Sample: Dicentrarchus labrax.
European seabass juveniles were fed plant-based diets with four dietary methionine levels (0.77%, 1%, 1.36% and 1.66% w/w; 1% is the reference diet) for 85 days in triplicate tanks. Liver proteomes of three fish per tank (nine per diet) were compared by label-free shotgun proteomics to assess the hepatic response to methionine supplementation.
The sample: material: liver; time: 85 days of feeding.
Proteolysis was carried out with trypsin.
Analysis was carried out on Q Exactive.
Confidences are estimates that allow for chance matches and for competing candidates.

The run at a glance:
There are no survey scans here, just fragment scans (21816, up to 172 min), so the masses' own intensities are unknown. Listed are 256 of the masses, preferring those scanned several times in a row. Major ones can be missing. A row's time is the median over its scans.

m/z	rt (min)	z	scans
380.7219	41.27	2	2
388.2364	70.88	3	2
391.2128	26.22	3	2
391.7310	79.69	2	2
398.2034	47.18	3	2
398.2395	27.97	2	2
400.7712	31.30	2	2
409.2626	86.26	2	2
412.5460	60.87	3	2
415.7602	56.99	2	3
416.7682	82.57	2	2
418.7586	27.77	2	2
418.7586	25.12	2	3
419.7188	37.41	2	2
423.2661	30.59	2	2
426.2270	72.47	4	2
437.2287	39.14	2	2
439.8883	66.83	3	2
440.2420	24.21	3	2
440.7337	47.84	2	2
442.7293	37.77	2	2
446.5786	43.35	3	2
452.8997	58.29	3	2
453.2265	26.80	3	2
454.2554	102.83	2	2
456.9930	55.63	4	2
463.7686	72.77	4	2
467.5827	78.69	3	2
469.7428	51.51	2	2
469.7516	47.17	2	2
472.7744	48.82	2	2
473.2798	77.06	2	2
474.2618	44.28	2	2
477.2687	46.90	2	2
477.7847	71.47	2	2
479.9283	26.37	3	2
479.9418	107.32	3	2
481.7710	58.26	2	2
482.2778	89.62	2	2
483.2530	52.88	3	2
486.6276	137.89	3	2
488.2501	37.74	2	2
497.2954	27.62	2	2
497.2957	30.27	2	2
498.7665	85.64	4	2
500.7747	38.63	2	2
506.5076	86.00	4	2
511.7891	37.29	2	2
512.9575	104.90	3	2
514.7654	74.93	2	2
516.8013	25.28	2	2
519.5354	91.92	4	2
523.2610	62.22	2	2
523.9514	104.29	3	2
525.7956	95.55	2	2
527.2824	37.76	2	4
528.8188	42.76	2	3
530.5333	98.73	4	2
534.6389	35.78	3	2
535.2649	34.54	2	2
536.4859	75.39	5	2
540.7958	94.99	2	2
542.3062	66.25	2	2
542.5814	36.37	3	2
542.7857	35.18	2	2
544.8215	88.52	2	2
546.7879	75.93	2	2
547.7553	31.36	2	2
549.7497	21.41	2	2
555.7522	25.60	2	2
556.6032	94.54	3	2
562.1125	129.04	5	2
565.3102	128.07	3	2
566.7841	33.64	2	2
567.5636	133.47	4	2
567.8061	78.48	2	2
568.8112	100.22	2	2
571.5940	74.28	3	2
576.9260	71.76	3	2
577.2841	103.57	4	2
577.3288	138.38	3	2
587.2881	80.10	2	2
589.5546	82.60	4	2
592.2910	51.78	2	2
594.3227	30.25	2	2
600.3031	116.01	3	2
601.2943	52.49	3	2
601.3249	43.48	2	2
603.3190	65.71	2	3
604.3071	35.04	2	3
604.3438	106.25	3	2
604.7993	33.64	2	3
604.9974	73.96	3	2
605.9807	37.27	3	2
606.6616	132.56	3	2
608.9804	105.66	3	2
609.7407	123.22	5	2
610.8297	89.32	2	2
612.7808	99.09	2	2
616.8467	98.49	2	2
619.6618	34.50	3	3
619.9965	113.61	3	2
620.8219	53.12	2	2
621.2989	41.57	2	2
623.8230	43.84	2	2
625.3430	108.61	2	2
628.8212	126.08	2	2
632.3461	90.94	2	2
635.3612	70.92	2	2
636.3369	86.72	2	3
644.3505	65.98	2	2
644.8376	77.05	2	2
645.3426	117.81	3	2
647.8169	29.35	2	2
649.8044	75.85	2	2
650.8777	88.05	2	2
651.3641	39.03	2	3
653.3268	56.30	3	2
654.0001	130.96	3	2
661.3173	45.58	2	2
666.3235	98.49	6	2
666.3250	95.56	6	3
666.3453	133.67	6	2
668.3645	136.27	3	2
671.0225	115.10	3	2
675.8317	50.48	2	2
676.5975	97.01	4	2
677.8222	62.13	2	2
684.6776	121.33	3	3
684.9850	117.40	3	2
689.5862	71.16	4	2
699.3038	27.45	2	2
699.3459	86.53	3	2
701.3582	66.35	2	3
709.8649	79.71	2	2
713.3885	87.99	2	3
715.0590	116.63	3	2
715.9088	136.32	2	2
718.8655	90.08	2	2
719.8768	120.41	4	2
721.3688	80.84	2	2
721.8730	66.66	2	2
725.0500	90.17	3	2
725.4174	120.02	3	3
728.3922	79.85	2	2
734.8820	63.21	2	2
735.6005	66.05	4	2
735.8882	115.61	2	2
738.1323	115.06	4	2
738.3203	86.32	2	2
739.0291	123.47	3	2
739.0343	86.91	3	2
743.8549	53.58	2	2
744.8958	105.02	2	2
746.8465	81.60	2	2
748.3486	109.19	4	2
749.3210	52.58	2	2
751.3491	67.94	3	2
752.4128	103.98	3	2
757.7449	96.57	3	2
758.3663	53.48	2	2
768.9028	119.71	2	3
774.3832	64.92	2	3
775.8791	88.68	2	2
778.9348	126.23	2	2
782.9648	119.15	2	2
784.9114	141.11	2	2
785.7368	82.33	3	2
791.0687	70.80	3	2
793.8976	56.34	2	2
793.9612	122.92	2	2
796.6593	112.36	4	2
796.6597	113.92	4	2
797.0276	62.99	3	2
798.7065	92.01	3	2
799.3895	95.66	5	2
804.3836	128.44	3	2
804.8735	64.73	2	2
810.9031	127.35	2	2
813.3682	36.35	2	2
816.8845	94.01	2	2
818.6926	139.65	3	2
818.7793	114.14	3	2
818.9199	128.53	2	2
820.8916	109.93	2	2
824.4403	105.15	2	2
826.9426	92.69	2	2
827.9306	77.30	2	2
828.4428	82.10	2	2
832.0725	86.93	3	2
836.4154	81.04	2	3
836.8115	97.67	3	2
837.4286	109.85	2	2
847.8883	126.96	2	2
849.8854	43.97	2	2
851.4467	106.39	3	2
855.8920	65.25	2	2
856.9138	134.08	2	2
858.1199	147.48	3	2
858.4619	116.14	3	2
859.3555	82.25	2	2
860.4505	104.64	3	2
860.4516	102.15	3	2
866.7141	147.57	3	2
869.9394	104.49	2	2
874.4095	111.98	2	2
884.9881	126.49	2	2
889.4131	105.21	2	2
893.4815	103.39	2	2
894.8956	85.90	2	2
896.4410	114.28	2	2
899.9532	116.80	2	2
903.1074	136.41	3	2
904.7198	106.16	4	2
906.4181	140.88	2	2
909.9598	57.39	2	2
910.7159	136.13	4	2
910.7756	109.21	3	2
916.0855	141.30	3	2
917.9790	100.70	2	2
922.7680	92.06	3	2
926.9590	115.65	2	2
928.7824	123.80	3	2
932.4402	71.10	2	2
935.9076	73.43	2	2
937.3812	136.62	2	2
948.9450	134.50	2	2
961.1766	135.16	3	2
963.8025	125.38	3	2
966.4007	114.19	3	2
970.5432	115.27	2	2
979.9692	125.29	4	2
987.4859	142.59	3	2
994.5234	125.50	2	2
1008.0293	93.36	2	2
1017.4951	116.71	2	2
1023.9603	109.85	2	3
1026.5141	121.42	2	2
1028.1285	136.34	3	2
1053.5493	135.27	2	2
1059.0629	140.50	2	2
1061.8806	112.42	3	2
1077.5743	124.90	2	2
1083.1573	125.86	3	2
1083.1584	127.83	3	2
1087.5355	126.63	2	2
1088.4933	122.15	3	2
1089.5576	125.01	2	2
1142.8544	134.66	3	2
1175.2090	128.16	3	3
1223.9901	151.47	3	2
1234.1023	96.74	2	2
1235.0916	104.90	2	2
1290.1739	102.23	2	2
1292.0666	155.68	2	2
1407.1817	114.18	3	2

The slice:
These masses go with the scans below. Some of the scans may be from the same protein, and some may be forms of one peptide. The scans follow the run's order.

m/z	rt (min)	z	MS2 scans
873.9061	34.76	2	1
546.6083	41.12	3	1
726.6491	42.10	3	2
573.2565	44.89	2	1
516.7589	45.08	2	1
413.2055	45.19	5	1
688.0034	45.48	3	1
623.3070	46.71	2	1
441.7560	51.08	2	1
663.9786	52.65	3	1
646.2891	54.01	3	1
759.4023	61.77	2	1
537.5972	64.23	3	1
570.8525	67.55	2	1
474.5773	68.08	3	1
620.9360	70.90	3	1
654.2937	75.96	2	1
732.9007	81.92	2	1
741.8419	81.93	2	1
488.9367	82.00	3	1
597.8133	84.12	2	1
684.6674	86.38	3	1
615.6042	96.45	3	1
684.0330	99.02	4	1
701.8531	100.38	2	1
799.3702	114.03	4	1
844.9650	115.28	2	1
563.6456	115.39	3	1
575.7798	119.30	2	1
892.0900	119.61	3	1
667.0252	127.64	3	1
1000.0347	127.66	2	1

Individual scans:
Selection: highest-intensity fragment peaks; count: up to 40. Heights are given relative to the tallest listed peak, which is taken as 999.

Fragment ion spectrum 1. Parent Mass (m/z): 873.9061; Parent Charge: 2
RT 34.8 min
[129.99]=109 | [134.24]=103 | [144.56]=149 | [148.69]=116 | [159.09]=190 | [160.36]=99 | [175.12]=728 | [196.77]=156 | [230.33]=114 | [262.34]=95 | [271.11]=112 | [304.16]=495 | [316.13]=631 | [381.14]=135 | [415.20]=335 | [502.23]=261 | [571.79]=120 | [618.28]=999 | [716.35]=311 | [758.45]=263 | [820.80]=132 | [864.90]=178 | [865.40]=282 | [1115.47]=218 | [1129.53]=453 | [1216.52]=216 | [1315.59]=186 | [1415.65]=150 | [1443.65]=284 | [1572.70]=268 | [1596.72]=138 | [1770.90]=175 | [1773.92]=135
What each peak is:
y1+: 175.12
y2+: 304.16
y5+: 618.28
y8++: 502.23
y12++: 716.35
b2+: 316.13
b3+: 415.20
b9+: 1129.53
b12+: 1443.65
b13+: 1572.70
y9-NH3+: 1115.47
y10-NH3+: 1216.52
y11-NH3+: 1315.59
a12+: 1415.65
precursor-H2O++: 864.90
precursor-NH3++: 865.40
immonium W: 159.09
Assignment: WEVVTENRDGQEER 90%
From: Flavin-containing monooxygenase (LOC127350568, A0A8C4DID8)

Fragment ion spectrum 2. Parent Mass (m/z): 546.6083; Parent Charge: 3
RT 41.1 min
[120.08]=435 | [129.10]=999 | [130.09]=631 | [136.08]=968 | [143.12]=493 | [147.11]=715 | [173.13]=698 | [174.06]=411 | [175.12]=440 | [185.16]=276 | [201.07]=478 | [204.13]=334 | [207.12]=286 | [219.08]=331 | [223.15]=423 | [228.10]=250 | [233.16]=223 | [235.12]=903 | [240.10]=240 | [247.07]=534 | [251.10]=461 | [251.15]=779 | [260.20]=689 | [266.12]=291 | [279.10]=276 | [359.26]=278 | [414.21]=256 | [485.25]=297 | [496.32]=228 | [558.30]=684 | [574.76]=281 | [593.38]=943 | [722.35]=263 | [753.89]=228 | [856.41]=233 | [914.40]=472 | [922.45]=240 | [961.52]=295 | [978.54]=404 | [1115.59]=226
What each peak is:
y1+: 147.11
y2+: 260.20
y3+: 359.26
y4+: 496.32
y5+: 593.38
y8+: 978.54
y9+: 1115.59
y9++: 558.30
y12++: 753.89
b2+: 247.07
y1-H2O+: 129.10
y1-NH3+: 130.09
y8-NH3+: 961.52
a2+: 219.08
int. YLH: 414.21
immonium Y: 136.08
Assignment: MDYLHQQEPHVIK 99%
From: IQ motif containing GTPase activating protein 2 (iqgap2, A0A8C4IQQ0)

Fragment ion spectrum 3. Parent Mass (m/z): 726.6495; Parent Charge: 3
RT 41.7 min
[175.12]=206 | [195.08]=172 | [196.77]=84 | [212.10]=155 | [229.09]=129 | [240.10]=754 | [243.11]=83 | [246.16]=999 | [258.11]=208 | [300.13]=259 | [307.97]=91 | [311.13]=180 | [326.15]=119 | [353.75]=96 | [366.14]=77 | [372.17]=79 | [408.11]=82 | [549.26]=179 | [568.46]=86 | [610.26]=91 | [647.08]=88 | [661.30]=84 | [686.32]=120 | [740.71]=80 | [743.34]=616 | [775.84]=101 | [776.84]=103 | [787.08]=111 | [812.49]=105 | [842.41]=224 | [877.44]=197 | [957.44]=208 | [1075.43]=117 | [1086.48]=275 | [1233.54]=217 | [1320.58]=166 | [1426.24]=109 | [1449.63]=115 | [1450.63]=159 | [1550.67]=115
What each peak is:
y1+: 175.12
y2+: 246.16
y5+: 549.26
y6+: 686.32
y7+: 743.34
y7++: 372.17
y8+: 842.41
y9+: 957.44
y10+: 1086.48
y11+: 1233.54
y12+: 1320.58
y13+: 1449.63
y14+: 1550.67
y14++: 775.84
b2+: 258.11
b2-H2O+: 240.10
b3-H2O+: 311.13
b7-H2O+: 610.26
b11-NH3+: 1075.43
int. GGN: 229.09
int. GNA: 243.11
int. AGGN: 300.13
int. HST: 326.15
y13+ M+1: 1450.63
Assignment: EQAGGNATESFEDVGHSTDAR 99%
From: Cytochrome b5 (cyb5a, A0A8C4NQ54)

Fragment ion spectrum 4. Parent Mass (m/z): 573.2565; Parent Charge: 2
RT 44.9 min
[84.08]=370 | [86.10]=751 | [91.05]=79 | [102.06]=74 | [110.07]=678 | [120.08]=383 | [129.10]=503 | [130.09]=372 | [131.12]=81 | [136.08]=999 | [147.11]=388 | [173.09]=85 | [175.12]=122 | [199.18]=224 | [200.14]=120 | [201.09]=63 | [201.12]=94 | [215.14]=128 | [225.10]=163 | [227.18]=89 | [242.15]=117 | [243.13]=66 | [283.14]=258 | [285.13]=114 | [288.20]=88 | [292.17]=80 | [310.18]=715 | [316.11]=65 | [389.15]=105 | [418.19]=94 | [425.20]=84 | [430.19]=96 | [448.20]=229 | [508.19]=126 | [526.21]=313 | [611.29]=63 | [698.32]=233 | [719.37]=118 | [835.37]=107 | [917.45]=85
What each peak is:
y1+: 147.11
y2+: 310.18
y3+: 425.20
y4+: 611.29
y5+: 698.32
y6+: 835.37
y6++: 418.19
b3+: 448.20
y1-H2O+: 129.10
y1-NH3+: 130.09
y2-H2O+: 292.17
b3-H2O+: 430.19
a2+: 283.14
int. HS: 225.10
int. FH: 285.13
int. SWD: 389.15
int. HSWD: 526.21
immonium K-NH3: 84.08
immonium H: 110.07
immonium F: 120.08
immonium Y: 136.08
Assignment: YFHSWDYK 99%
From: Flavin-containing monooxygenase (LOC127350568, A0A8C4DID8)

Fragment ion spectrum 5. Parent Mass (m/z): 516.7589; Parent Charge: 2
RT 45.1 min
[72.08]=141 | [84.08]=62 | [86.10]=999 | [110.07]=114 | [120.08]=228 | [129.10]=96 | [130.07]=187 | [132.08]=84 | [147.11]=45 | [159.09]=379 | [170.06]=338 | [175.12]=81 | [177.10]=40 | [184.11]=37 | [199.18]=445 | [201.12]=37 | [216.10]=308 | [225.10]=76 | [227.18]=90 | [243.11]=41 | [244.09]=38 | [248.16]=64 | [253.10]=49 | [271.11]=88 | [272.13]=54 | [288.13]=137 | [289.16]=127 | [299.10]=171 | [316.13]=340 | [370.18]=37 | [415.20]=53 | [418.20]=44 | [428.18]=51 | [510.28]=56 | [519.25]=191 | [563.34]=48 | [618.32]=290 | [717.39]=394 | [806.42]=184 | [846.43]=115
Against scan 1, the neutral mass is about 714.29 Da lighter. Shared peaks include that scan's b2+, b3+ and y1+.
What each peak is:
y1+: 175.12
y2+: 289.16
y3+: 418.20
y4+: 519.25
y5+: 618.32
y6+: 717.39
y7+: 846.43
b2+: 316.13
b3+: 415.20
y2-NH3+: 272.13
a2+: 288.13
immonium V: 72.08
immonium W: 159.09
Assignment: WEVVTENR 99%
From: Flavin-containing monooxygenase (LOC127350568, A0A8C4DID8)

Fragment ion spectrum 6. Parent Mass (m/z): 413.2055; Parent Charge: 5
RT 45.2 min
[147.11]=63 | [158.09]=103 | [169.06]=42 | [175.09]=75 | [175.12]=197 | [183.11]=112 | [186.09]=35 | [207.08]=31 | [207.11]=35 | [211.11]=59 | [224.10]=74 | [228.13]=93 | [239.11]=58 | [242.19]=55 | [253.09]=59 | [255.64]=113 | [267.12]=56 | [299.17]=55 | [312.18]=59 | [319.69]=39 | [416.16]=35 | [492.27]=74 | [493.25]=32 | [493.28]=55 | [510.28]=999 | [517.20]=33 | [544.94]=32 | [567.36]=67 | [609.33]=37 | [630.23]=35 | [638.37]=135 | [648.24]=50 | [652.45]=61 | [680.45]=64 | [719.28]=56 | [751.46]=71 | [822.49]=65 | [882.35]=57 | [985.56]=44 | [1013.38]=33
What each peak is:
y1+: 175.12
y2+: 312.18
y4+: 510.28
y4++: 255.64
y5+: 638.37
y5++: 319.69
y6+: 751.46
y7+: 822.49
y8+: 985.56
y8++: 493.28
y10++: 609.33
y13+++: 544.94
b2+: 228.13
b3+: 299.17
y1-NH3+: 158.09
y4-H2O+: 492.27
y4-NH3+: 493.25
b2-NH3+: 211.11
int. NA: 186.09
int. HT: 239.11
int. LK: 242.19
int. DH: 253.09
int. YDH: 416.16
int. YDHT: 517.20
Assignment: LNAMYDHTMYALKPTHR 99%
From: Flavin-containing monooxygenase (LOC127350568, A0A8C4DID8)

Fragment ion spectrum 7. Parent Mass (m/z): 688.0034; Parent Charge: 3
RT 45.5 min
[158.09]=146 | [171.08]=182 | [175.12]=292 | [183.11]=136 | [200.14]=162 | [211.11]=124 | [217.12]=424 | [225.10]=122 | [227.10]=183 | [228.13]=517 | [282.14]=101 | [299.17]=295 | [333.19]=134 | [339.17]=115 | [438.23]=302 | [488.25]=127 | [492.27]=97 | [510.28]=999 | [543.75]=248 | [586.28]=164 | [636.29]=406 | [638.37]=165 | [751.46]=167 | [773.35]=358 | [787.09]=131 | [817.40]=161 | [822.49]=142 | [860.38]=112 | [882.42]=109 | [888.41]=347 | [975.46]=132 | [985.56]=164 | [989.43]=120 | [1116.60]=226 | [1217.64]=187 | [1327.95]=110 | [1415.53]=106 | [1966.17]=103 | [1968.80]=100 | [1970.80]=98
The same neutral mass as scan 6, at another charge and at about the same time. Shared peaks include scan 6's b2+, b3+, y1+, y4+, y5+, y6+, y7+ and y8+.
What each peak is:
y1+: 175.12
y4+: 510.28
y5+: 638.37
y6+: 751.46
y7+: 822.49
y8+: 985.56
y9+: 1116.60
y10+: 1217.64
y14++: 882.42
b2+: 228.13
b3+: 299.17
y1-NH3+: 158.09
y4-H2O+: 492.27
b2-NH3+: 211.11
b3-NH3+: 282.14
a2+: 200.14
Assignment: LNAMYDHTMYALKPTHR 99%
From: Flavin-containing monooxygenase (LOC127350568, A0A8C4DID8)

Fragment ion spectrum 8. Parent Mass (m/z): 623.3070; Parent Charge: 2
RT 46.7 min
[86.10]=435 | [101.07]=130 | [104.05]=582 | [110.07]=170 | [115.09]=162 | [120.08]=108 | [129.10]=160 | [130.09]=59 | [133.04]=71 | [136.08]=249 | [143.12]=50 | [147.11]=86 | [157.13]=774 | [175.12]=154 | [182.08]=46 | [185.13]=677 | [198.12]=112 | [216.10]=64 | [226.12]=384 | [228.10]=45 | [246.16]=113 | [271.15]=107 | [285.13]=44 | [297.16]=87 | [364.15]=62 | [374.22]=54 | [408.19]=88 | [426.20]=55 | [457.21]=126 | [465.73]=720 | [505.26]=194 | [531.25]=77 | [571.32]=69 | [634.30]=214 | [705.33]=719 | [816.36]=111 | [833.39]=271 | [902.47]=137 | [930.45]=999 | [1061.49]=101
What each peak is:
y1+: 175.12
y2+: 246.16
y3+: 374.22
y4+: 505.26
y5+: 634.30
y6+: 705.33
y7+: 833.39
y8+: 930.45
y8++: 465.73
y9+: 1061.49
y9++: 531.25
b2+: 185.13
y7-NH3+: 816.36
y7-H2O++: 408.19
y8-NH3++: 457.21
a2+: 157.13
int. PQ-CO: 198.12
int. PQ: 226.12
int. PQA: 297.16
int. PQAE: 426.20
immonium L/I: 86.10
immonium Q: 101.07
immonium M: 104.05
Assignment: AIMPQAEMQAR 99%
From: Flavin-containing monooxygenase (LOC127350568, A0A8C4DID8)

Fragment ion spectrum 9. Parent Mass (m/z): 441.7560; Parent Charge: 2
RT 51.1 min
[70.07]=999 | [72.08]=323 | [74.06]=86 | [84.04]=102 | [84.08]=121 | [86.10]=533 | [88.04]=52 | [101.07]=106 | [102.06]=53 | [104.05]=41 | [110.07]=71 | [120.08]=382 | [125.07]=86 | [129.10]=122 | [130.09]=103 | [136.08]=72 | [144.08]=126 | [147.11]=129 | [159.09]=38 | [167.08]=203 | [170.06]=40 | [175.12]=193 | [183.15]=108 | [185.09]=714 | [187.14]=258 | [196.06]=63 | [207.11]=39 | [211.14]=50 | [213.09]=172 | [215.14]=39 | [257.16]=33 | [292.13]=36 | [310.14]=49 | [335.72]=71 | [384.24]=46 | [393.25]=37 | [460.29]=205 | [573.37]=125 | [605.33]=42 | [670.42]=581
What each peak is:
y1+: 175.12
y4+: 460.29
y5+: 573.37
y6+: 670.42
y6++: 335.72
y7++: 384.24
b2+: 213.09
b3+: 310.14
y2-NH3+: 257.16
b3-H2O+: 292.13
a1+: 88.04
a2+: 185.09
int. PL-CO: 183.15
int. PL: 211.14
immonium P: 70.07
immonium V: 72.08
immonium L/I: 86.10
Assignment: DPPLSVVR 99%
From: IQ motif containing GTPase activating protein 2 (iqgap2, A0A8C4IQQ0)

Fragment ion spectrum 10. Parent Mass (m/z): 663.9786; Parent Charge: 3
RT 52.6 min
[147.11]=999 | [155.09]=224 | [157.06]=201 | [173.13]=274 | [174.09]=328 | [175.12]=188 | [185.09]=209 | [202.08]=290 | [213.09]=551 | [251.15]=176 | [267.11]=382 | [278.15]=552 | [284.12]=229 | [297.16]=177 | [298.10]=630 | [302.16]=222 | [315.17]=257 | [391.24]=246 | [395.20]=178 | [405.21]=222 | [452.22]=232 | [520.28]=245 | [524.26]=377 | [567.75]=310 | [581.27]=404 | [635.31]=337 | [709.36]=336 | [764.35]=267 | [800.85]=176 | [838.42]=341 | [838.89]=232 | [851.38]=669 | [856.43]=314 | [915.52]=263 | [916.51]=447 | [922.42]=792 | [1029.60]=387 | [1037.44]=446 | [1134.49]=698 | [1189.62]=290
What each peak is:
y1+: 147.11
y2+: 278.15
y3+: 391.24
y4+: 520.28
y5+: 635.31
y6+: 764.35
y7+: 851.38
y8+: 922.42
y9+: 1037.44
y10+: 1134.49
y10++: 567.75
b2+: 202.08
b3+: 315.17
b4+: 452.22
b5+: 581.27
b6+: 709.36
b7+: 856.43
b3-H2O+: 297.16
b7-H2O+: 838.42
a2+: 174.09
int. PD-CO: 185.09
int. PD: 213.09
int. LH: 251.15
int. HE: 267.11
int. PDA: 284.12
int. HEK: 395.20
int. EKF: 405.21
Assignment: NSLHEKFPDASEDELMK 99%
From: IQ motif containing GTPase activating protein 2 (iqgap2, A0A8C4IQQ0)

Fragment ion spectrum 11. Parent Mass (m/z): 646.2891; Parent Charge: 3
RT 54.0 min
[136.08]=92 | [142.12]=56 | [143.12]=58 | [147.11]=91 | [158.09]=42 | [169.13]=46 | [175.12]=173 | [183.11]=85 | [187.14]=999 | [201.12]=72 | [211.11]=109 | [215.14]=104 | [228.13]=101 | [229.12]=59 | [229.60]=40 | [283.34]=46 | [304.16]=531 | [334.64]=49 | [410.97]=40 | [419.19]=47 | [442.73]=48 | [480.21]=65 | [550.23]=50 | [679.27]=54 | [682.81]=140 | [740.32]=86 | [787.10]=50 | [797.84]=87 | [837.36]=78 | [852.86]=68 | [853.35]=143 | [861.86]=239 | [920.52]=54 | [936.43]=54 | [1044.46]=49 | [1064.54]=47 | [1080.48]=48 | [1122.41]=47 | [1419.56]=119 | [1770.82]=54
What each peak is:
y1+: 175.12
y2+: 304.16
y3+: 419.19
y4+: 550.23
y5+: 679.27
y11++: 682.81
y12++: 740.32
y13++: 797.84
y14++: 861.86
b2+: 215.14
y1-NH3+: 158.09
y14-H2O++: 852.86
y14-NH3++: 853.35
a2+: 187.14
int. LS-H2O: 183.11
int. LS: 201.12
Assignment: TIQDDERLSAEEMDER 99%
From: IQ motif containing GTPase activating protein 2 (iqgap2, A0A8C4IQQ0)

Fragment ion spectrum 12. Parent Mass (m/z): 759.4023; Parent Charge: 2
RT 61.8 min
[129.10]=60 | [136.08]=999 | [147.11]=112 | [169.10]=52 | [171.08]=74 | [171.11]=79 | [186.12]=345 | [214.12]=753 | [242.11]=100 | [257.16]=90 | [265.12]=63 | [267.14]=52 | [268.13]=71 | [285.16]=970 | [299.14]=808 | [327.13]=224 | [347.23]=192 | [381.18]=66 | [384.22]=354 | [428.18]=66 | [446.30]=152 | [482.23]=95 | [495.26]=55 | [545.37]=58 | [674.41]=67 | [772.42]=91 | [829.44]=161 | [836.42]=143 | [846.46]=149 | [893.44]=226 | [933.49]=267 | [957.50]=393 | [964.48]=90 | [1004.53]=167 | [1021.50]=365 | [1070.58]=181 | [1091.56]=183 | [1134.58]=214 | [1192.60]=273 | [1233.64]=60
What each peak is:
y1+: 147.11
y3+: 381.18
y4+: 482.23
y8+: 836.42
y9+: 893.44
y10+: 964.48
y11+: 1021.50
y12+: 1134.58
y13+: 1233.64
b2+: 214.12
b3+: 285.16
b4+: 384.22
y1-H2O+: 129.10
y8-CH4SO+: 772.42
y9-CH4SO+: 829.44
y11-CH4SO+: 957.50
y12-CH4SO+: 1070.58
b3-H2O+: 267.14
b3-NH3+: 268.13
a2+: 186.12
a3+: 257.16
int. VA: 171.11
int. GPS: 242.11
Assignment: NVAVIGAGPSGLTSM(+15.99)K 99%
From: Flavin-containing monooxygenase (LOC127350568, A0A8C4DID8)

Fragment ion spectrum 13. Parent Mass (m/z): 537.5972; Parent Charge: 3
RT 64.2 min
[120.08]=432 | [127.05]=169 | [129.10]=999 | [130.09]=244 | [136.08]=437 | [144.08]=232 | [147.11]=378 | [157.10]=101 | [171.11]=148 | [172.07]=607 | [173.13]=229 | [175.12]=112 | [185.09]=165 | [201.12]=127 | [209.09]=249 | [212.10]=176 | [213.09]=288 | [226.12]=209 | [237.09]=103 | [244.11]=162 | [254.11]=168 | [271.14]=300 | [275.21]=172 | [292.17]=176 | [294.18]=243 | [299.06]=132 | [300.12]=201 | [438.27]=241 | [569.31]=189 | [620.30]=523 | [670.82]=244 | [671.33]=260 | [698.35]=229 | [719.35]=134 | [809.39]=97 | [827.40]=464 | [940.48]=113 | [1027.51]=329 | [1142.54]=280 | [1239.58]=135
What each peak is:
y1+: 147.11
y2+: 275.21
y3+: 438.27
y4+: 569.31
y5+: 698.35
y6+: 827.40
y7+: 940.48
y8+: 1027.51
y9+: 1142.54
y10+: 1239.58
y10++: 620.30
y11++: 670.82
b2+: 172.07
b3+: 271.14
y1-H2O+: 129.10
y1-NH3+: 130.09
y6-H2O+: 809.39
b3-NH3+: 254.11
a2+: 144.08
int. GV: 157.10
int. VT-CO: 173.13
int. PD-CO: 185.09
int. VT: 201.12
int. PD: 213.09
int. YK: 292.17
int. PDS: 300.12
immonium Y: 136.08
y11++ M+1: 671.33
Assignment: NGVTPDSIEEMYKK 95%
From: Large ribosomal subunit protein uL18 (LOC127350220, A0A8C4EIU4)

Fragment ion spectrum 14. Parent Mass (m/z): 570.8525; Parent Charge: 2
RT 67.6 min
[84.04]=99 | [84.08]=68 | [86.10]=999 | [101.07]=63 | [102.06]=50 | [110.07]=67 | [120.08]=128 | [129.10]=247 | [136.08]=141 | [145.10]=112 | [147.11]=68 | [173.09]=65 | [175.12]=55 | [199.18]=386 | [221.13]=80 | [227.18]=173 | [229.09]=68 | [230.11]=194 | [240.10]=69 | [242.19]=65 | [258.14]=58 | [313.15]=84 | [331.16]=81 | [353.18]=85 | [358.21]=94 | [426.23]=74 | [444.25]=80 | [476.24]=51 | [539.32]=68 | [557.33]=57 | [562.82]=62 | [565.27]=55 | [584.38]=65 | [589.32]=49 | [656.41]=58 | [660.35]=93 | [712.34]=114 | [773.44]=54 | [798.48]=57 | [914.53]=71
What each peak is:
y2+: 230.11
y3+: 358.21
y5+: 584.38
y9+: 914.53
b2+: 227.18
b6+: 557.33
b6-H2O+: 539.32
a2+: 199.18
int. LK: 242.19
int. LSG: 258.14
int. SGSV: 331.16
immonium K-NH3: 84.08
immonium L/I: 86.10
Assignment: ILSGSVILKPN 60%
From: Flavin-containing monooxygenase (LOC127350568, A0A8C4DID8), if the peptide is right

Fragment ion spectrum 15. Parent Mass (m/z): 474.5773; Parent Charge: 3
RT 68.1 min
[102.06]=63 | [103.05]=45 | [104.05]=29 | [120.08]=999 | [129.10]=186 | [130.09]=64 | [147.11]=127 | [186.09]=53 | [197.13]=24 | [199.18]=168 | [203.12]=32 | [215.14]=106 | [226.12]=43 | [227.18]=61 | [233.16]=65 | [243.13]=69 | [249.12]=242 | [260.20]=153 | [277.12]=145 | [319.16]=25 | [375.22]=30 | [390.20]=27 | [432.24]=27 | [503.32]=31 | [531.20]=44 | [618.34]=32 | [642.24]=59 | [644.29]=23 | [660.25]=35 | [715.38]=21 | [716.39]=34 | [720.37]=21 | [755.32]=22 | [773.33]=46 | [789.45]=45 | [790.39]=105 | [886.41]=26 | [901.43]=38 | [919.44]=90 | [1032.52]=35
What each peak is:
y1+: 147.11
y2+: 260.20
y3+: 375.22
y4+: 503.32
y5+: 618.34
y7+: 790.39
y8+: 919.44
y9+: 1032.52
b2+: 277.12
b3+: 390.20
y1-H2O+: 129.10
y1-NH3+: 130.09
y8-H2O+: 901.43
a2+: 249.12
int. LL-CO: 199.18
int. EL-CO: 215.14
int. LL: 227.18
int. EL: 243.13
immonium E: 102.06
immonium F: 120.08
Assignment: FELLEGDDKDLK 99%
From: IQ motif containing GTPase activating protein 2 (iqgap2, A0A8C4IQQ0)

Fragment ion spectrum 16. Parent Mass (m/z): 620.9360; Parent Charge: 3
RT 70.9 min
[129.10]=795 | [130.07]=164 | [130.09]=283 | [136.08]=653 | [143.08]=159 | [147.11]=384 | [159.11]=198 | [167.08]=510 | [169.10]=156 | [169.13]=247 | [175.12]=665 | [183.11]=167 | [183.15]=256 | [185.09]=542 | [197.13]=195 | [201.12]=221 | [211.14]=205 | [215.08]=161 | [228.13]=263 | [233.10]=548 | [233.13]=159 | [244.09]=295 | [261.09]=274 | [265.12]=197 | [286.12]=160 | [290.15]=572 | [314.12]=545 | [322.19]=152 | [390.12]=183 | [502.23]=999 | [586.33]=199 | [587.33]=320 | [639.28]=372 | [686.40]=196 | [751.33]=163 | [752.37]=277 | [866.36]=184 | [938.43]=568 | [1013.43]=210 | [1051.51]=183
What each peak is:
y1+: 175.12
y2+: 290.15
y4+: 502.23
y5+: 639.28
y6+: 752.37
y8+: 938.43
y9+: 1051.51
b2+: 261.09
b3-H2O+: 314.12
a2+: 233.10
Assignment: EMAAEMM(+15.99)IGELHPDDR 50%; else EMAAEM(+15.99)MIGELHPDDR 50%
Too few site-determining ions to place the modification firmly.
From: Cytochrome b5 (cyb5a, A0A8C4NQ54)

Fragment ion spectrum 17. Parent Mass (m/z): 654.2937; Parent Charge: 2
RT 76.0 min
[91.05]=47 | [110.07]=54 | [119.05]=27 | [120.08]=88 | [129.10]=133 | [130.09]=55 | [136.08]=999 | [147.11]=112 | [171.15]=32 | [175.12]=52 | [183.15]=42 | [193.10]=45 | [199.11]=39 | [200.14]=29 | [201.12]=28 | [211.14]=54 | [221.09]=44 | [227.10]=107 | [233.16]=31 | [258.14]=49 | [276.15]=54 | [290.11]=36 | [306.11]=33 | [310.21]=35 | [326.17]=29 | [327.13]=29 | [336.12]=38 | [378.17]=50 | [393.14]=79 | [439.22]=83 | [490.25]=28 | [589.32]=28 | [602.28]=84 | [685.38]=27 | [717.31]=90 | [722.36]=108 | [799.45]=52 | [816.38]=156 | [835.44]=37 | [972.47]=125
What each peak is:
y1+: 147.11
y2+: 276.15
y3+: 439.22
y4+: 602.28
y5+: 717.31
y6+: 816.38
y8+: 972.47
b3+: 336.12
b4+: 393.14
y1-H2O+: 129.10
y1-NH3+: 130.09
y2-H2O+: 258.14
int. GY-CO: 193.10
int. GY: 221.09
int. YY: 327.13
int. VDY: 378.17
immonium Y: 136.08
Assignment: DGYGVVDYYEK 99%
From: a variant or close relative of RNA binding motif protein 4.3 (LOC127349524, A0A8C4ITC2)
Probable co-eluting peptide: GHRIEEIPEVPLVVEDK [z=3] - y4+ 490.25, y5+ 589.32, b6+ 722.36, y7+ 799.45, b7+ 835.44

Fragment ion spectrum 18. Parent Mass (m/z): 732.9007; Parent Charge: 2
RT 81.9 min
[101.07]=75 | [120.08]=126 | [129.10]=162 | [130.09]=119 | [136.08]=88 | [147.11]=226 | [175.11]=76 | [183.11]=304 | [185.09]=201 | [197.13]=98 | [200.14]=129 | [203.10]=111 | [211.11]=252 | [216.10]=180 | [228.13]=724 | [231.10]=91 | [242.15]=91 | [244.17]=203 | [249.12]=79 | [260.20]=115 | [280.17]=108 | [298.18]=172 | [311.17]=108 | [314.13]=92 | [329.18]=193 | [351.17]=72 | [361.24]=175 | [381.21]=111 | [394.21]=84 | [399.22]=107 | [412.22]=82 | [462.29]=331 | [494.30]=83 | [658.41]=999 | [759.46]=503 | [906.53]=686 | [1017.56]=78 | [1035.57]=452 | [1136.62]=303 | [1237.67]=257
What each peak is:
y1+: 147.11
y2+: 260.20
y3+: 361.24
y4+: 462.29
y6+: 658.41
y7+: 759.46
y8+: 906.53
y9+: 1035.57
y10+: 1136.62
y11+: 1237.67
b2+: 228.13
b3+: 329.18
y1-H2O+: 129.10
y1-NH3+: 130.09
y9-H2O+: 1017.56
b2-NH3+: 211.11
b3-H2O+: 311.17
b4-H2O+: 412.22
a2+: 200.14
int. TT-CO: 175.11
int. TT-H2O: 185.09
int. PV: 197.13
int. TT: 203.10
int. NT: 216.10
int. TE: 231.10
int. FT: 249.12
int. TPV-H2O: 280.17
int. TPV: 298.18
int. TPVT: 399.22
immonium F: 120.08
Assignment: LNTTEFTPVTTLK 99%
From: Cytochrome b5 (cyb5a, A0A8C4NQ54)

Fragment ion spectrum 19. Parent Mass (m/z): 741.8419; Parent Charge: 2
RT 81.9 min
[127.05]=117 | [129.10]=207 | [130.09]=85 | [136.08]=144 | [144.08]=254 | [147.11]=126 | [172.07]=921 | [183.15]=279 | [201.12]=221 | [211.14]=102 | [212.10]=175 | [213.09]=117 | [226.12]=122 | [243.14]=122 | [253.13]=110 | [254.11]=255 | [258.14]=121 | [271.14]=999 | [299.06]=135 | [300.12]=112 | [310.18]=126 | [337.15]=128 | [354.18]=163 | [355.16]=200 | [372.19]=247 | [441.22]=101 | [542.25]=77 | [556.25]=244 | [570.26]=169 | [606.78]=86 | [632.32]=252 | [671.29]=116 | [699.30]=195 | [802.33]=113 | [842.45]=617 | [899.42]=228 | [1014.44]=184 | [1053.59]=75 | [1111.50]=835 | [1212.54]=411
Against scan 13, this peptide measures about 128.10 Da lighter. Recurring here: that scan's b2+, b3+ and y1+. Shifted by that mass: scan 13's y3+ to 310.18 (y2+ here), y4+ to 441.22 (y3+ here), y5+ to 570.26 (y4+ here), y6+ to 699.30 (y5+ here), y8+ to 899.42 (y7+ here).
What each peak is:
y1+: 147.11
y2+: 310.18
y3+: 441.22
y4+: 570.26
y5+: 699.30
y7+: 899.42
y8+: 1014.44
y9+: 1111.50
y9++: 556.25
y10+: 1212.54
y10++: 606.78
b2+: 172.07
b3+: 271.14
b4+: 372.19
y1-H2O+: 129.10
y1-NH3+: 130.09
b3-H2O+: 253.13
b3-NH3+: 254.11
b4-H2O+: 354.18
b4-NH3+: 355.16
a2+: 144.08
a3+: 243.14
int. VT: 201.12
int. PD: 213.09
int. GVT: 258.14
int. PDS: 300.12
int. PDSIE: 542.25
int. PDSIEE: 671.29
immonium Y: 136.08
Assignment: NGVTPDSIEEMYK 70%; else NGVTPDTVEEMYK 25%
More than one peptide fits the precursor and some of the fragments.
From: Large ribosomal subunit protein uL18 (LOC127350220, A0A8C4EIU4), if the peptide is right

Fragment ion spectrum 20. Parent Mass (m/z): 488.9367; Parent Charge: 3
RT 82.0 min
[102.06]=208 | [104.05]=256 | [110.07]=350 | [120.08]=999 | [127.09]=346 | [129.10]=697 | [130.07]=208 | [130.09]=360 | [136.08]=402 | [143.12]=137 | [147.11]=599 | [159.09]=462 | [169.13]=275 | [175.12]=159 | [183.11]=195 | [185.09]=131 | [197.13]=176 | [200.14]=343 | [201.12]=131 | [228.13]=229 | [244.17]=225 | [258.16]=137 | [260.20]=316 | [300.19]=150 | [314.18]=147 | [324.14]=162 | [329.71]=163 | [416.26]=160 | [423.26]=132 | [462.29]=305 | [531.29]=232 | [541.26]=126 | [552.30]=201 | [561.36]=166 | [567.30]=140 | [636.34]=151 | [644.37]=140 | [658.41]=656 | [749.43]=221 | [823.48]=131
The same neutral mass as scan 18, at another charge and at about the same time. Recurring here: scan 18's b2+, y1+, y2+, y4+ and y6+.
What each peak is:
y1+: 147.11
y2+: 260.20
y4+: 462.29
y5+: 561.36
y6+: 658.41
y6++: 329.71
b2+: 228.13
y1-H2O+: 129.10
y1-NH3+: 130.09
b5-H2O+: 541.26
a2+: 200.14
immonium E: 102.06
immonium F: 120.08
Assignment: LNTTEFTPVTTLK 99%
From: Cytochrome b5 (cyb5a, A0A8C4NQ54)
Probable co-eluting peptide: LYRPPPVLDALGR [z=3] - y1+ 175.12, y4+ 416.26, y5+ 531.29, y6+ 644.37, b7+ 823.48

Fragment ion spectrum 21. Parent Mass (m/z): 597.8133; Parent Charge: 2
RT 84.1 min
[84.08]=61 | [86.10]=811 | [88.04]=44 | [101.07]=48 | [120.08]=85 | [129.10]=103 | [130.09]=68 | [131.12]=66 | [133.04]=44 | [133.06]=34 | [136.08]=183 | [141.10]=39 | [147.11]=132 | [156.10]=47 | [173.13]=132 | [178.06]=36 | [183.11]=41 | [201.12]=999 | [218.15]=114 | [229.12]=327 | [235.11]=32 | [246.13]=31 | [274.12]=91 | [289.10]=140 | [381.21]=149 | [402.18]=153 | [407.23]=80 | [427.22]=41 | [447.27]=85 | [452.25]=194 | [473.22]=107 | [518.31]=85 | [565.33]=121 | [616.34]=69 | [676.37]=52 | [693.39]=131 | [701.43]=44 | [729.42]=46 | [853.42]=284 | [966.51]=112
What each peak is:
y1+: 147.11
y2+: 218.15
y3+: 381.21
y4+: 452.25
y5+: 565.33
y6+: 693.39
y7+: 853.42
y7++: 427.22
y8+: 966.51
b2+: 229.12
y1-H2O+: 129.10
y1-NH3+: 130.09
y6-NH3+: 676.37
a1+: 88.04
a2+: 201.12
int. AY: 235.11
int. IC(+57.02)-CO: 246.13
int. IC(+57.02): 274.12
int. C(+57.02)Q: 289.10
int. IC(+57.02)Q: 402.18
int. C(+57.02)QIA: 473.22
immonium K-NH3: 84.08
immonium L/I: 86.10
immonium Q: 101.07
immonium C(cam): 133.04
immonium Y: 136.08
Assignment: DIIC(+57.02)QIAYAK 99%
From: Large ribosomal subunit protein uL18 (LOC127350220, A0A8C4EIU4)

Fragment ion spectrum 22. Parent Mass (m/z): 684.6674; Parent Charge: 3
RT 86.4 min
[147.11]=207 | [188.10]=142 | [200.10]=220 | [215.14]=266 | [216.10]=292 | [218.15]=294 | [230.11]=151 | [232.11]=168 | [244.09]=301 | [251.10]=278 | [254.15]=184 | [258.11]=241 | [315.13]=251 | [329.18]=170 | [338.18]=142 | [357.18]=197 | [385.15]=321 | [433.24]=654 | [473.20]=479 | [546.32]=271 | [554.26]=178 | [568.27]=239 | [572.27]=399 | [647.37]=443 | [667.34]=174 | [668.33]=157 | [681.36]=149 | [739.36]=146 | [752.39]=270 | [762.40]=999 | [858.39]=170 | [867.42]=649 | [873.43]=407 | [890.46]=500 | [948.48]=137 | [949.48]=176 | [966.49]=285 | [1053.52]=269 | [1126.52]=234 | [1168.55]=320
What each peak is:
y1+: 147.11
y2+: 218.15
y4+: 433.24
y5+: 546.32
y6+: 647.37
y7+: 762.40
y8+: 890.46
y9+: 1053.52
y10+: 1168.55
b2+: 216.10
b4+: 473.20
b5+: 572.27
y3-NH3+: 329.18
y8-NH3+: 873.43
b5-H2O+: 554.26
b6-H2O+: 667.34
b6-NH3+: 668.33
b7-NH3+: 739.36
b8-NH3+: 867.42
a2+: 188.10
int. AQ: 200.10
int. TL: 215.14
int. TQ: 230.11
int. QD: 244.09
int. QE: 258.11
int. AQD: 315.13
int. QEV: 357.18
Assignment: NTQEVLAQDYQDTLSQAK 99%
From: IQ motif containing GTPase activating protein 2 (iqgap2, A0A8C4IQQ0)

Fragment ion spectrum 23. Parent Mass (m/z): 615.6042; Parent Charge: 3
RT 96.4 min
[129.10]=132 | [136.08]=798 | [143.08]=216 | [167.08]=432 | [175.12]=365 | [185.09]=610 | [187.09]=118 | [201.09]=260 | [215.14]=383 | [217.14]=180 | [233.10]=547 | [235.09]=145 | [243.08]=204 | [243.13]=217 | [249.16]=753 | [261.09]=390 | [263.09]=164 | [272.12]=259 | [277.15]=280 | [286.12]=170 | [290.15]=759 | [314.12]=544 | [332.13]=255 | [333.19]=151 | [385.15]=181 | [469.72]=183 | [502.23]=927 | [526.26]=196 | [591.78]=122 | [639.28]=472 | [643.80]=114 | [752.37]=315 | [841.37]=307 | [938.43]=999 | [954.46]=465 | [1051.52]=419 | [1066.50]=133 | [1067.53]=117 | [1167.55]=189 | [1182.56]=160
What each peak is:
y1+: 175.12
y2+: 290.15
y4+: 502.23
y5+: 639.28
y6+: 752.37
y8+: 938.43
y8++: 469.72
y9+: 1051.52
y9++: 526.26
y10+: 1182.56
y10++: 591.78
b2+: 261.09
b3+: 332.13
b2-H2O+: 243.08
b3-H2O+: 314.12
b4-H2O+: 385.15
a2+: 233.10
int. AA: 143.08
int. AE: 201.09
int. EL-CO: 215.14
int. MM-CO: 235.09
int. EL: 243.13
int. MM: 263.09
int. AAE: 272.12
Assignment: EMAAEMMIGELHPDDR 99%
From: Cytochrome b5 (cyb5a, A0A8C4NQ54)

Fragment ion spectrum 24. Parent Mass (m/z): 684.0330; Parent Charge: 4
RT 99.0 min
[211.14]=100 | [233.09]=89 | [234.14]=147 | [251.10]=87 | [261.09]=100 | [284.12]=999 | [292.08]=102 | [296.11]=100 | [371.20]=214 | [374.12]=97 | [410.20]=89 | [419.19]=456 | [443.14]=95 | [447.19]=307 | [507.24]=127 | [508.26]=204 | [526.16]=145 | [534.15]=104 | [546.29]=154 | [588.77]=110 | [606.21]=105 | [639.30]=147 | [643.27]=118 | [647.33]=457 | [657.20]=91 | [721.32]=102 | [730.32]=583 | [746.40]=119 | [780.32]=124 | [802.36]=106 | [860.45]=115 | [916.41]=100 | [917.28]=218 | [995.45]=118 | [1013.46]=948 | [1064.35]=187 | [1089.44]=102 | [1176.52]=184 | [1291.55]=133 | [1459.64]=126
What each peak is:
y2+: 234.14
y3+: 371.20
y4+: 508.26
y5+: 639.30
y6+: 802.36
y7+: 916.41
y8+: 1013.46
y8++: 507.24
y9+: 1176.52
y9++: 588.77
y10+: 1291.55
y12+: 1459.64
y12++: 730.32
b2+: 261.09
b7+: 917.28
b8+: 1064.35
y8-H2O+: 995.45
y12-H2O++: 721.32
b3-H2O+: 374.12
b4-H2O+: 534.15
a2+: 233.09
int. PI: 211.14
int. YS: 251.10
int. PAD: 284.12
int. MC(+57.02): 292.08
int. SDFP: 447.19
int. C(+57.02)YSD: 526.16
int. PNYMH: 643.27
int. PNYMHH: 780.32
Assignment: EMMC(+57.02)YSDFPIPADYPNYMHHSK 90%
From: Flavin-containing monooxygenase (LOC127350568, A0A8C4DID8)
Probable co-eluting peptide: AGIANLYGIAGSTNVTGDQVK [z=3] - y5+ 546.29, y6+ 647.33, y7+ 746.40, y8+ 860.45

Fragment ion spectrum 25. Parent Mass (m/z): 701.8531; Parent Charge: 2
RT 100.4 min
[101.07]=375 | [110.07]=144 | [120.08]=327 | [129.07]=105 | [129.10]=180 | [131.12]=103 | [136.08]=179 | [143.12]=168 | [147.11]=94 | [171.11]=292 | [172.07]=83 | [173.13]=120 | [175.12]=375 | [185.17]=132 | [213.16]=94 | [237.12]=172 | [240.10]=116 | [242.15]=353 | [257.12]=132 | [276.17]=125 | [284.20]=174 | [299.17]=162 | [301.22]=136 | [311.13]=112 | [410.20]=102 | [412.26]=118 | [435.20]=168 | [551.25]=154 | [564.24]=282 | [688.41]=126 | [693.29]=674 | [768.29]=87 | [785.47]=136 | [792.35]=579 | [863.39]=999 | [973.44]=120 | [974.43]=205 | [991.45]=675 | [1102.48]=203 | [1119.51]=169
What each peak is:
y1+: 175.12
y3+: 435.20
y4+: 564.24
y5+: 693.29
y6+: 792.35
y7+: 863.39
y8+: 991.45
y9+: 1119.51
b2+: 171.11
b3+: 284.20
b4+: 412.26
y8-H2O+: 973.44
y8-NH3+: 974.43
y9-NH3+: 1102.48
y9-H2O++: 551.25
a2+: 143.12
int. LQ: 242.15
int. QQ: 257.12
int. GLQ: 299.17
immonium Q: 101.07
Assignment: LGLQQAVEEMER 99%
From: Nucleobindin 2 (A0A8C4DVK0)

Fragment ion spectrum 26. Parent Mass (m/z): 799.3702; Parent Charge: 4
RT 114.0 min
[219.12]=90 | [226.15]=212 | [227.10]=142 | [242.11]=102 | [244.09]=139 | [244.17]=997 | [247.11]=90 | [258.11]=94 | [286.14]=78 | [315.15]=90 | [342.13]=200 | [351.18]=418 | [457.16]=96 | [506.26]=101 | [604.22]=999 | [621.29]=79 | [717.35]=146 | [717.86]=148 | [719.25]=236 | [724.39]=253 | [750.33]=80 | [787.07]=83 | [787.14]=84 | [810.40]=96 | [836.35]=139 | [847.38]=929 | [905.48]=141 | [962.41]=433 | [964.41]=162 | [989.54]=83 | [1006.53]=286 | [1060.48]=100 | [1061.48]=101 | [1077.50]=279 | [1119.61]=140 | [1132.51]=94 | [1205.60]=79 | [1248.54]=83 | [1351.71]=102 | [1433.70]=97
What each peak is:
y2+: 244.17
y4+: 506.26
y5+: 621.29
y6+: 750.33
y7+: 847.38
y8+: 962.41
y10+: 1132.51
b3+: 351.18
b8+: 836.35
b9+: 964.41
b10+: 1077.50
b11+: 1205.60
b13+: 1433.70
b13++: 717.35
b14++: 810.40
y2-H2O+: 226.15
int. PE: 227.10
int. PGS: 242.11
int. DQ: 244.09
int. QE: 258.11
int. DGL: 286.14
int. WQ: 315.15
int. DPE: 342.13
int. DPED: 457.16
int. PEDFD: 604.22
b13++ M+1: 717.86
Assignment: VNHPGSEDQLKEVWQEADGLDPEDFDPK 99%
From: Nucleobindin 2 (A0A8C4DVK0)

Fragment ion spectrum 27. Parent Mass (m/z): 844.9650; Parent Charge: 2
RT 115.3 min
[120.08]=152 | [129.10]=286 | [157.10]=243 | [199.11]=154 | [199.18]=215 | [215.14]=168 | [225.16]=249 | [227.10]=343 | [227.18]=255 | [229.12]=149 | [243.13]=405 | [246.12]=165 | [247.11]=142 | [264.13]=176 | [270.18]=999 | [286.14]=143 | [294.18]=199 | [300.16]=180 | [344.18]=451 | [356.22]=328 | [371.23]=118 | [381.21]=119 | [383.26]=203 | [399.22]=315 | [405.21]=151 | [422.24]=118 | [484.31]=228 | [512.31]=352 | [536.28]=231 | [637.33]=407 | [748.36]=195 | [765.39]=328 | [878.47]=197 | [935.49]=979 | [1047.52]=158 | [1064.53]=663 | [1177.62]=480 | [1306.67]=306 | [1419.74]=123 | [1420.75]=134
What each peak is:
y2+: 294.18
y3+: 422.24
y4+: 536.28
y5+: 637.33
y6+: 765.39
y7+: 878.47
y8+: 935.49
y9+: 1064.53
y10+: 1177.62
y11+: 1306.67
y12+: 1419.74
b2+: 157.10
b3+: 270.18
b4+: 383.26
b5+: 512.31
y3-NH3+: 405.21
y6-NH3+: 748.36
a2+: 129.10
a5+: 484.31
int. IL-CO: 199.18
int. LE-CO: 215.14
int. IL: 227.18
int. LE: 243.13
int. IEG: 300.16
int. ILE: 356.22
immonium F: 120.08
y12+ M+1: 1420.75
Assignment: GVILEIEGLQTNQFK 99%
From: IQ motif containing GTPase activating protein 2 (iqgap2, A0A8C4IQQ0)

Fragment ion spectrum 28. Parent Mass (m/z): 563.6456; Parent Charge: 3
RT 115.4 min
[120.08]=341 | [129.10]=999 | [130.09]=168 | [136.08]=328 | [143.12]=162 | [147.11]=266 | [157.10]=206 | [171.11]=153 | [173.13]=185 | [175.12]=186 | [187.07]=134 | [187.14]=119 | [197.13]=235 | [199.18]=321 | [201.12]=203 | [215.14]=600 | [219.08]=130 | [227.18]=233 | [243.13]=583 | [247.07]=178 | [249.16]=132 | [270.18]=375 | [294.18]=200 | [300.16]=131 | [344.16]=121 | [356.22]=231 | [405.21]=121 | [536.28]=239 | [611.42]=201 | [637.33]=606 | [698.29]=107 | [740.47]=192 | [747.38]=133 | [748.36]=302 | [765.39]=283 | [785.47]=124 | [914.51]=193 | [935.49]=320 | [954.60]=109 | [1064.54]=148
The same neutral mass as scan 27, in a different charge state and at about the same time. Shared peaks include scan 27's b2+, b3+, y2+, y4+, y5+, y6+, y8+ and y9+.
What each peak is:
y1+: 147.11
y2+: 294.18
y4+: 536.28
y5+: 637.33
y6+: 765.39
y8+: 935.49
y9+: 1064.54
b2+: 157.10
b3+: 270.18
y1-NH3+: 130.09
y3-NH3+: 405.21
y6-H2O+: 747.38
y6-NH3+: 748.36
a2+: 129.10
int. GL-CO: 143.12
int. GL: 171.11
int. EG: 187.07
int. IL-CO: 199.18
int. LE-CO: 215.14
int. IL: 227.18
int. LE: 243.13
int. IEG: 300.16
int. QTN: 344.16
int. ILE: 356.22
immonium F: 120.08
Assignment: GVILEIEGLQTNQFK 99%
From: IQ motif containing GTPase activating protein 2 (iqgap2, A0A8C4IQQ0)

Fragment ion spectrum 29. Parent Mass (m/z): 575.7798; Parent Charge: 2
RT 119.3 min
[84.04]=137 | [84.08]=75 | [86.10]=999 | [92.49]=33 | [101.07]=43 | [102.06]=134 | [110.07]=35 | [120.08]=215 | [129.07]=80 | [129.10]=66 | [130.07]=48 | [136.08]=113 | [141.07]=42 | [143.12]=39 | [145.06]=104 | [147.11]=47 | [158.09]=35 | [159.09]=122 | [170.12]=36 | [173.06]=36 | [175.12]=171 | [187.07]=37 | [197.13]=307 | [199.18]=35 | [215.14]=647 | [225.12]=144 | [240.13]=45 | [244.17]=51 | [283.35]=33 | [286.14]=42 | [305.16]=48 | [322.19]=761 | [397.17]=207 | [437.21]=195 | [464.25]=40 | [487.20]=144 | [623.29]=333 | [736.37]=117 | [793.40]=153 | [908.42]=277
What each peak is: none
Assignment: unknown

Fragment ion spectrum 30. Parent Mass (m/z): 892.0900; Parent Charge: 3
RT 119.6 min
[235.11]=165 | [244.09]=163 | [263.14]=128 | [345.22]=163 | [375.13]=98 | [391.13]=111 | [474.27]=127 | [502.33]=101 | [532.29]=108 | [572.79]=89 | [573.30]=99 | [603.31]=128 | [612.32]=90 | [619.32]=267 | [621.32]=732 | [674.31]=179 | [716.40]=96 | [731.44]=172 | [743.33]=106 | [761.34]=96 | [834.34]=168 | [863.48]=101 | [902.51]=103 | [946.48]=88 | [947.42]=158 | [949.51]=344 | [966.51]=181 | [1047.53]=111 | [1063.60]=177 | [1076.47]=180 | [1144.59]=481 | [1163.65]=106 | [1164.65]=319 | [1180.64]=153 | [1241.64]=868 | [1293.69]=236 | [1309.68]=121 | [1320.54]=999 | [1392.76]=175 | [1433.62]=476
What each peak is:
y3+: 345.22
y4+: 474.27
y5+: 603.31
y6+: 716.40
y8+: 946.48
y9+: 1047.53
y10+: 1144.59
y10++: 572.79
y11+: 1241.64
y11++: 621.32
b5+: 674.31
b6+: 834.34
b7+: 947.42
b8+: 1076.47
b10+: 1320.54
b11+: 1433.62
y11-H2O++: 612.32
y10++ M+1: 573.30
Assignment: RWMEAC(+57.02)LEEDLPPTTELEEGLR 98%
From: IQ motif containing GTPase activating protein 2 (iqgap2, A0A8C4IQQ0)

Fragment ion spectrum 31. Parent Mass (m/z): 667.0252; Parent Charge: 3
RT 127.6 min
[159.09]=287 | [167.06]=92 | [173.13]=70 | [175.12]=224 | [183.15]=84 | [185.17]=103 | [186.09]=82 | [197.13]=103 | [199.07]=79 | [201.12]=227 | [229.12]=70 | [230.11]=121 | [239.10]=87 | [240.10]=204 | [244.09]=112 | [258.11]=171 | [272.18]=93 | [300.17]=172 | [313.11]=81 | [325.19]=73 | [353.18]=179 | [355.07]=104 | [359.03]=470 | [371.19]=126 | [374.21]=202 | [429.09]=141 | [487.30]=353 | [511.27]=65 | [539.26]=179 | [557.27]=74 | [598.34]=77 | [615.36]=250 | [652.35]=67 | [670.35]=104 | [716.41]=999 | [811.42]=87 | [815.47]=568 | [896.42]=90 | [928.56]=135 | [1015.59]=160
What each peak is:
y1+: 175.12
y3+: 374.21
y4+: 487.30
y5+: 615.36
y6+: 716.41
y7+: 815.47
y8+: 928.56
y9+: 1015.59
b2+: 258.11
b3+: 371.19
b4+: 557.27
b5+: 670.35
y5-NH3+: 598.34
b2-H2O+: 240.10
b3-H2O+: 353.18
b4-H2O+: 539.26
b5-H2O+: 652.35
a2+: 230.11
int. SL-CO: 173.13
int. AN: 186.09
int. SL: 201.12
int. NE: 244.09
int. LW-CO: 272.18
int. LW: 300.17
immonium W: 159.09
Assignment: EQLWLANESLVTQLQAR 99%
From: IQ motif containing GTPase activating protein 2 (iqgap2, A0A8C4IQQ0)

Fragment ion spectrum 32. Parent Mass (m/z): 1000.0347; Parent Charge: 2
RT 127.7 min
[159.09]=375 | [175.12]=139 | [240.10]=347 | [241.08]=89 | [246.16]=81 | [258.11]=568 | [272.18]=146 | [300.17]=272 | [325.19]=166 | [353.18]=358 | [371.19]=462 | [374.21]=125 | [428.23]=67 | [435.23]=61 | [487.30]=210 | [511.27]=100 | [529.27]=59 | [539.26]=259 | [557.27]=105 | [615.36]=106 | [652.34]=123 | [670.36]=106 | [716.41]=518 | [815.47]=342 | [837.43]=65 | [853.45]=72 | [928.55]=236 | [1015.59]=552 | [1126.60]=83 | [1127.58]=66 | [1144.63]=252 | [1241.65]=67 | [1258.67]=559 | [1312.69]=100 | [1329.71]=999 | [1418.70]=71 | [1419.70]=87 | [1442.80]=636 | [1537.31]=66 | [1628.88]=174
The same neutral mass as scan 31, at another charge and at about the same time. Shared peaks include that scan's y1+, y3+, y4+, y5+, y6+, y7+, y8+ and y9+.
What each peak is:
y1+: 175.12
y2+: 246.16
y3+: 374.21
y4+: 487.30
y5+: 615.36
y6+: 716.41
y7+: 815.47
y8+: 928.55
y9+: 1015.59
y10+: 1144.63
y11+: 1258.67
y12+: 1329.71
y13+: 1442.80
y14+: 1628.88
b2+: 258.11
b3+: 371.19
b4+: 557.27
b5+: 670.36
y11-NH3+: 1241.65
y12-NH3+: 1312.69
b2-H2O+: 240.10
b2-NH3+: 241.08
b3-H2O+: 353.18
b4-H2O+: 539.26
b5-H2O+: 652.34
b7-H2O+: 837.43
a4+: 529.27
int. LW-CO: 272.18
int. LW: 300.17
int. QLW: 428.23
immonium W: 159.09
Assignment: EQLWLANESLVTQLQAR 99%
From: IQ motif containing GTPase activating protein 2 (iqgap2, A0A8C4IQQ0)

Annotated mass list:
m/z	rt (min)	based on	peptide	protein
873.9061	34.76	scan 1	WEVVTENRDGQEER	Flavin-containing monooxygenase (A0A8C4DID8)
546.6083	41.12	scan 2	MDYLHQQEPHVIK	iqgap2
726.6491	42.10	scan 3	EQAGGNATESFEDVGHSTDAR	cyb5a
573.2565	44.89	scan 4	YFHSWDYK	Flavin-containing monooxygenase (A0A8C4DID8)
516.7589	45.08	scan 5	WEVVTENR	Flavin-containing monooxygenase (A0A8C4DID8)
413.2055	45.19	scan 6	LNAMYDHTMYALKPTHR	Flavin-containing monooxygenase (A0A8C4DID8)
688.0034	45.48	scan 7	LNAMYDHTMYALKPTHR	Flavin-containing monooxygenase (A0A8C4DID8)
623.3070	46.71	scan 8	AIMPQAEMQAR	Flavin-containing monooxygenase (A0A8C4DID8)
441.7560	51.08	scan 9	DPPLSVVR	iqgap2
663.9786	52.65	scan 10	NSLHEKFPDASEDELMK	iqgap2
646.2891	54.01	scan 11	TIQDDERLSAEEMDER	iqgap2
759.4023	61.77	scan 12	NVAVIGAGPSGLTSM(+15.99)K	Flavin-containing monooxygenase (A0A8C4DID8)
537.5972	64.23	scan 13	NGVTPDSIEEMYKK	Large ribosomal subunit protein uL18 (A0A8C4EIU4)
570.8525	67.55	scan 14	ILSGSVILKPN (uncertain)	Flavin-containing monooxygenase (A0A8C4DID8), if the peptide is right
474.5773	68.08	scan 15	FELLEGDDKDLK	iqgap2
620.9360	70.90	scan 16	EMAAEMM(+15.99)IGELHPDDR (site uncertain)	cyb5a
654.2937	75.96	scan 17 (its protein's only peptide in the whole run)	DGYGVVDYYEK	a variant or close relative of RNA binding motif protein 4.3 (A0A8C4ITC2) (rests on one peptide)
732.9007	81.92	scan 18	LNTTEFTPVTTLK	cyb5a
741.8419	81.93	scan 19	NGVTPDSIEEMYK (uncertain)	Large ribosomal subunit protein uL18 (A0A8C4EIU4), if the peptide is right
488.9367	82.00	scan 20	LNTTEFTPVTTLK	cyb5a
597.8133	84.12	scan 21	DIIC(+57.02)QIAYAK	Large ribosomal subunit protein uL18 (A0A8C4EIU4)
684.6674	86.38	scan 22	NTQEVLAQDYQDTLSQAK	iqgap2
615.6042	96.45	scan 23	EMAAEMMIGELHPDDR	cyb5a
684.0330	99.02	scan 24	EMMC(+57.02)YSDFPIPADYPNYMHHSK	Flavin-containing monooxygenase (A0A8C4DID8)
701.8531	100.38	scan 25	LGLQQAVEEMER	Nucleobindin 2 (A0A8C4DVK0)
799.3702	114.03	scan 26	VNHPGSEDQLKEVWQEADGLDPEDFDPK	Nucleobindin 2 (A0A8C4DVK0)
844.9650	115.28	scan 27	GVILEIEGLQTNQFK	iqgap2
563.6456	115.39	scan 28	GVILEIEGLQTNQFK	iqgap2
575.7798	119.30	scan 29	no label	-
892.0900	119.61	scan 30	RWMEAC(+57.02)LEEDLPPTTELEEGLR	iqgap2
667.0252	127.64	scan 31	EQLWLANESLVTQLQAR	iqgap2
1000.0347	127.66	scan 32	EQLWLANESLVTQLQAR	iqgap2

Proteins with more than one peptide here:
- Scans 1, 4, 5, 6, 7, 8, 12 and 24: 7 peptides of Flavin-containing monooxygenase (LOC127350568, A0A8C4DID8). These scans cover residues 4-19, 65-86, 125-138, 171-178, 261-277 and 378-388 of its 553 residues. Scan 14 may belong here too.
- Scans 2, 9, 10, 11, 15, 22, 27, 28, 30, 31 and 32: 9 peptides of IQ motif containing GTPase activating protein 2 (iqgap2, A0A8C4IQQ0). These scans cover residues 16-31, 49-70, 246-263, 747-763, 777-789, 871-878, 1176-1192, 1376-1387 and 1579-1593 of its 1664 residues.
- Scans 3, 16, 18, 20 and 23: 3 peptides of Cytochrome b5 (cyb5a, A0A8C4NQ54). These scans cover residues 55-91 and 94-106 of its 137 residues.
- Scans 13 and 21: 2 peptides of Large ribosomal subunit protein uL18 (LOC127350220, A0A8C4EIU4). These scans cover residues 74-83 and 244-257 of its 312 residues. Scan 19 may belong here too.
- Scans 25 and 26: 2 peptides of Nucleobindin 2 (A0A8C4DVK0). These scans cover residues 217-244 and 384-395 of its 416 residues.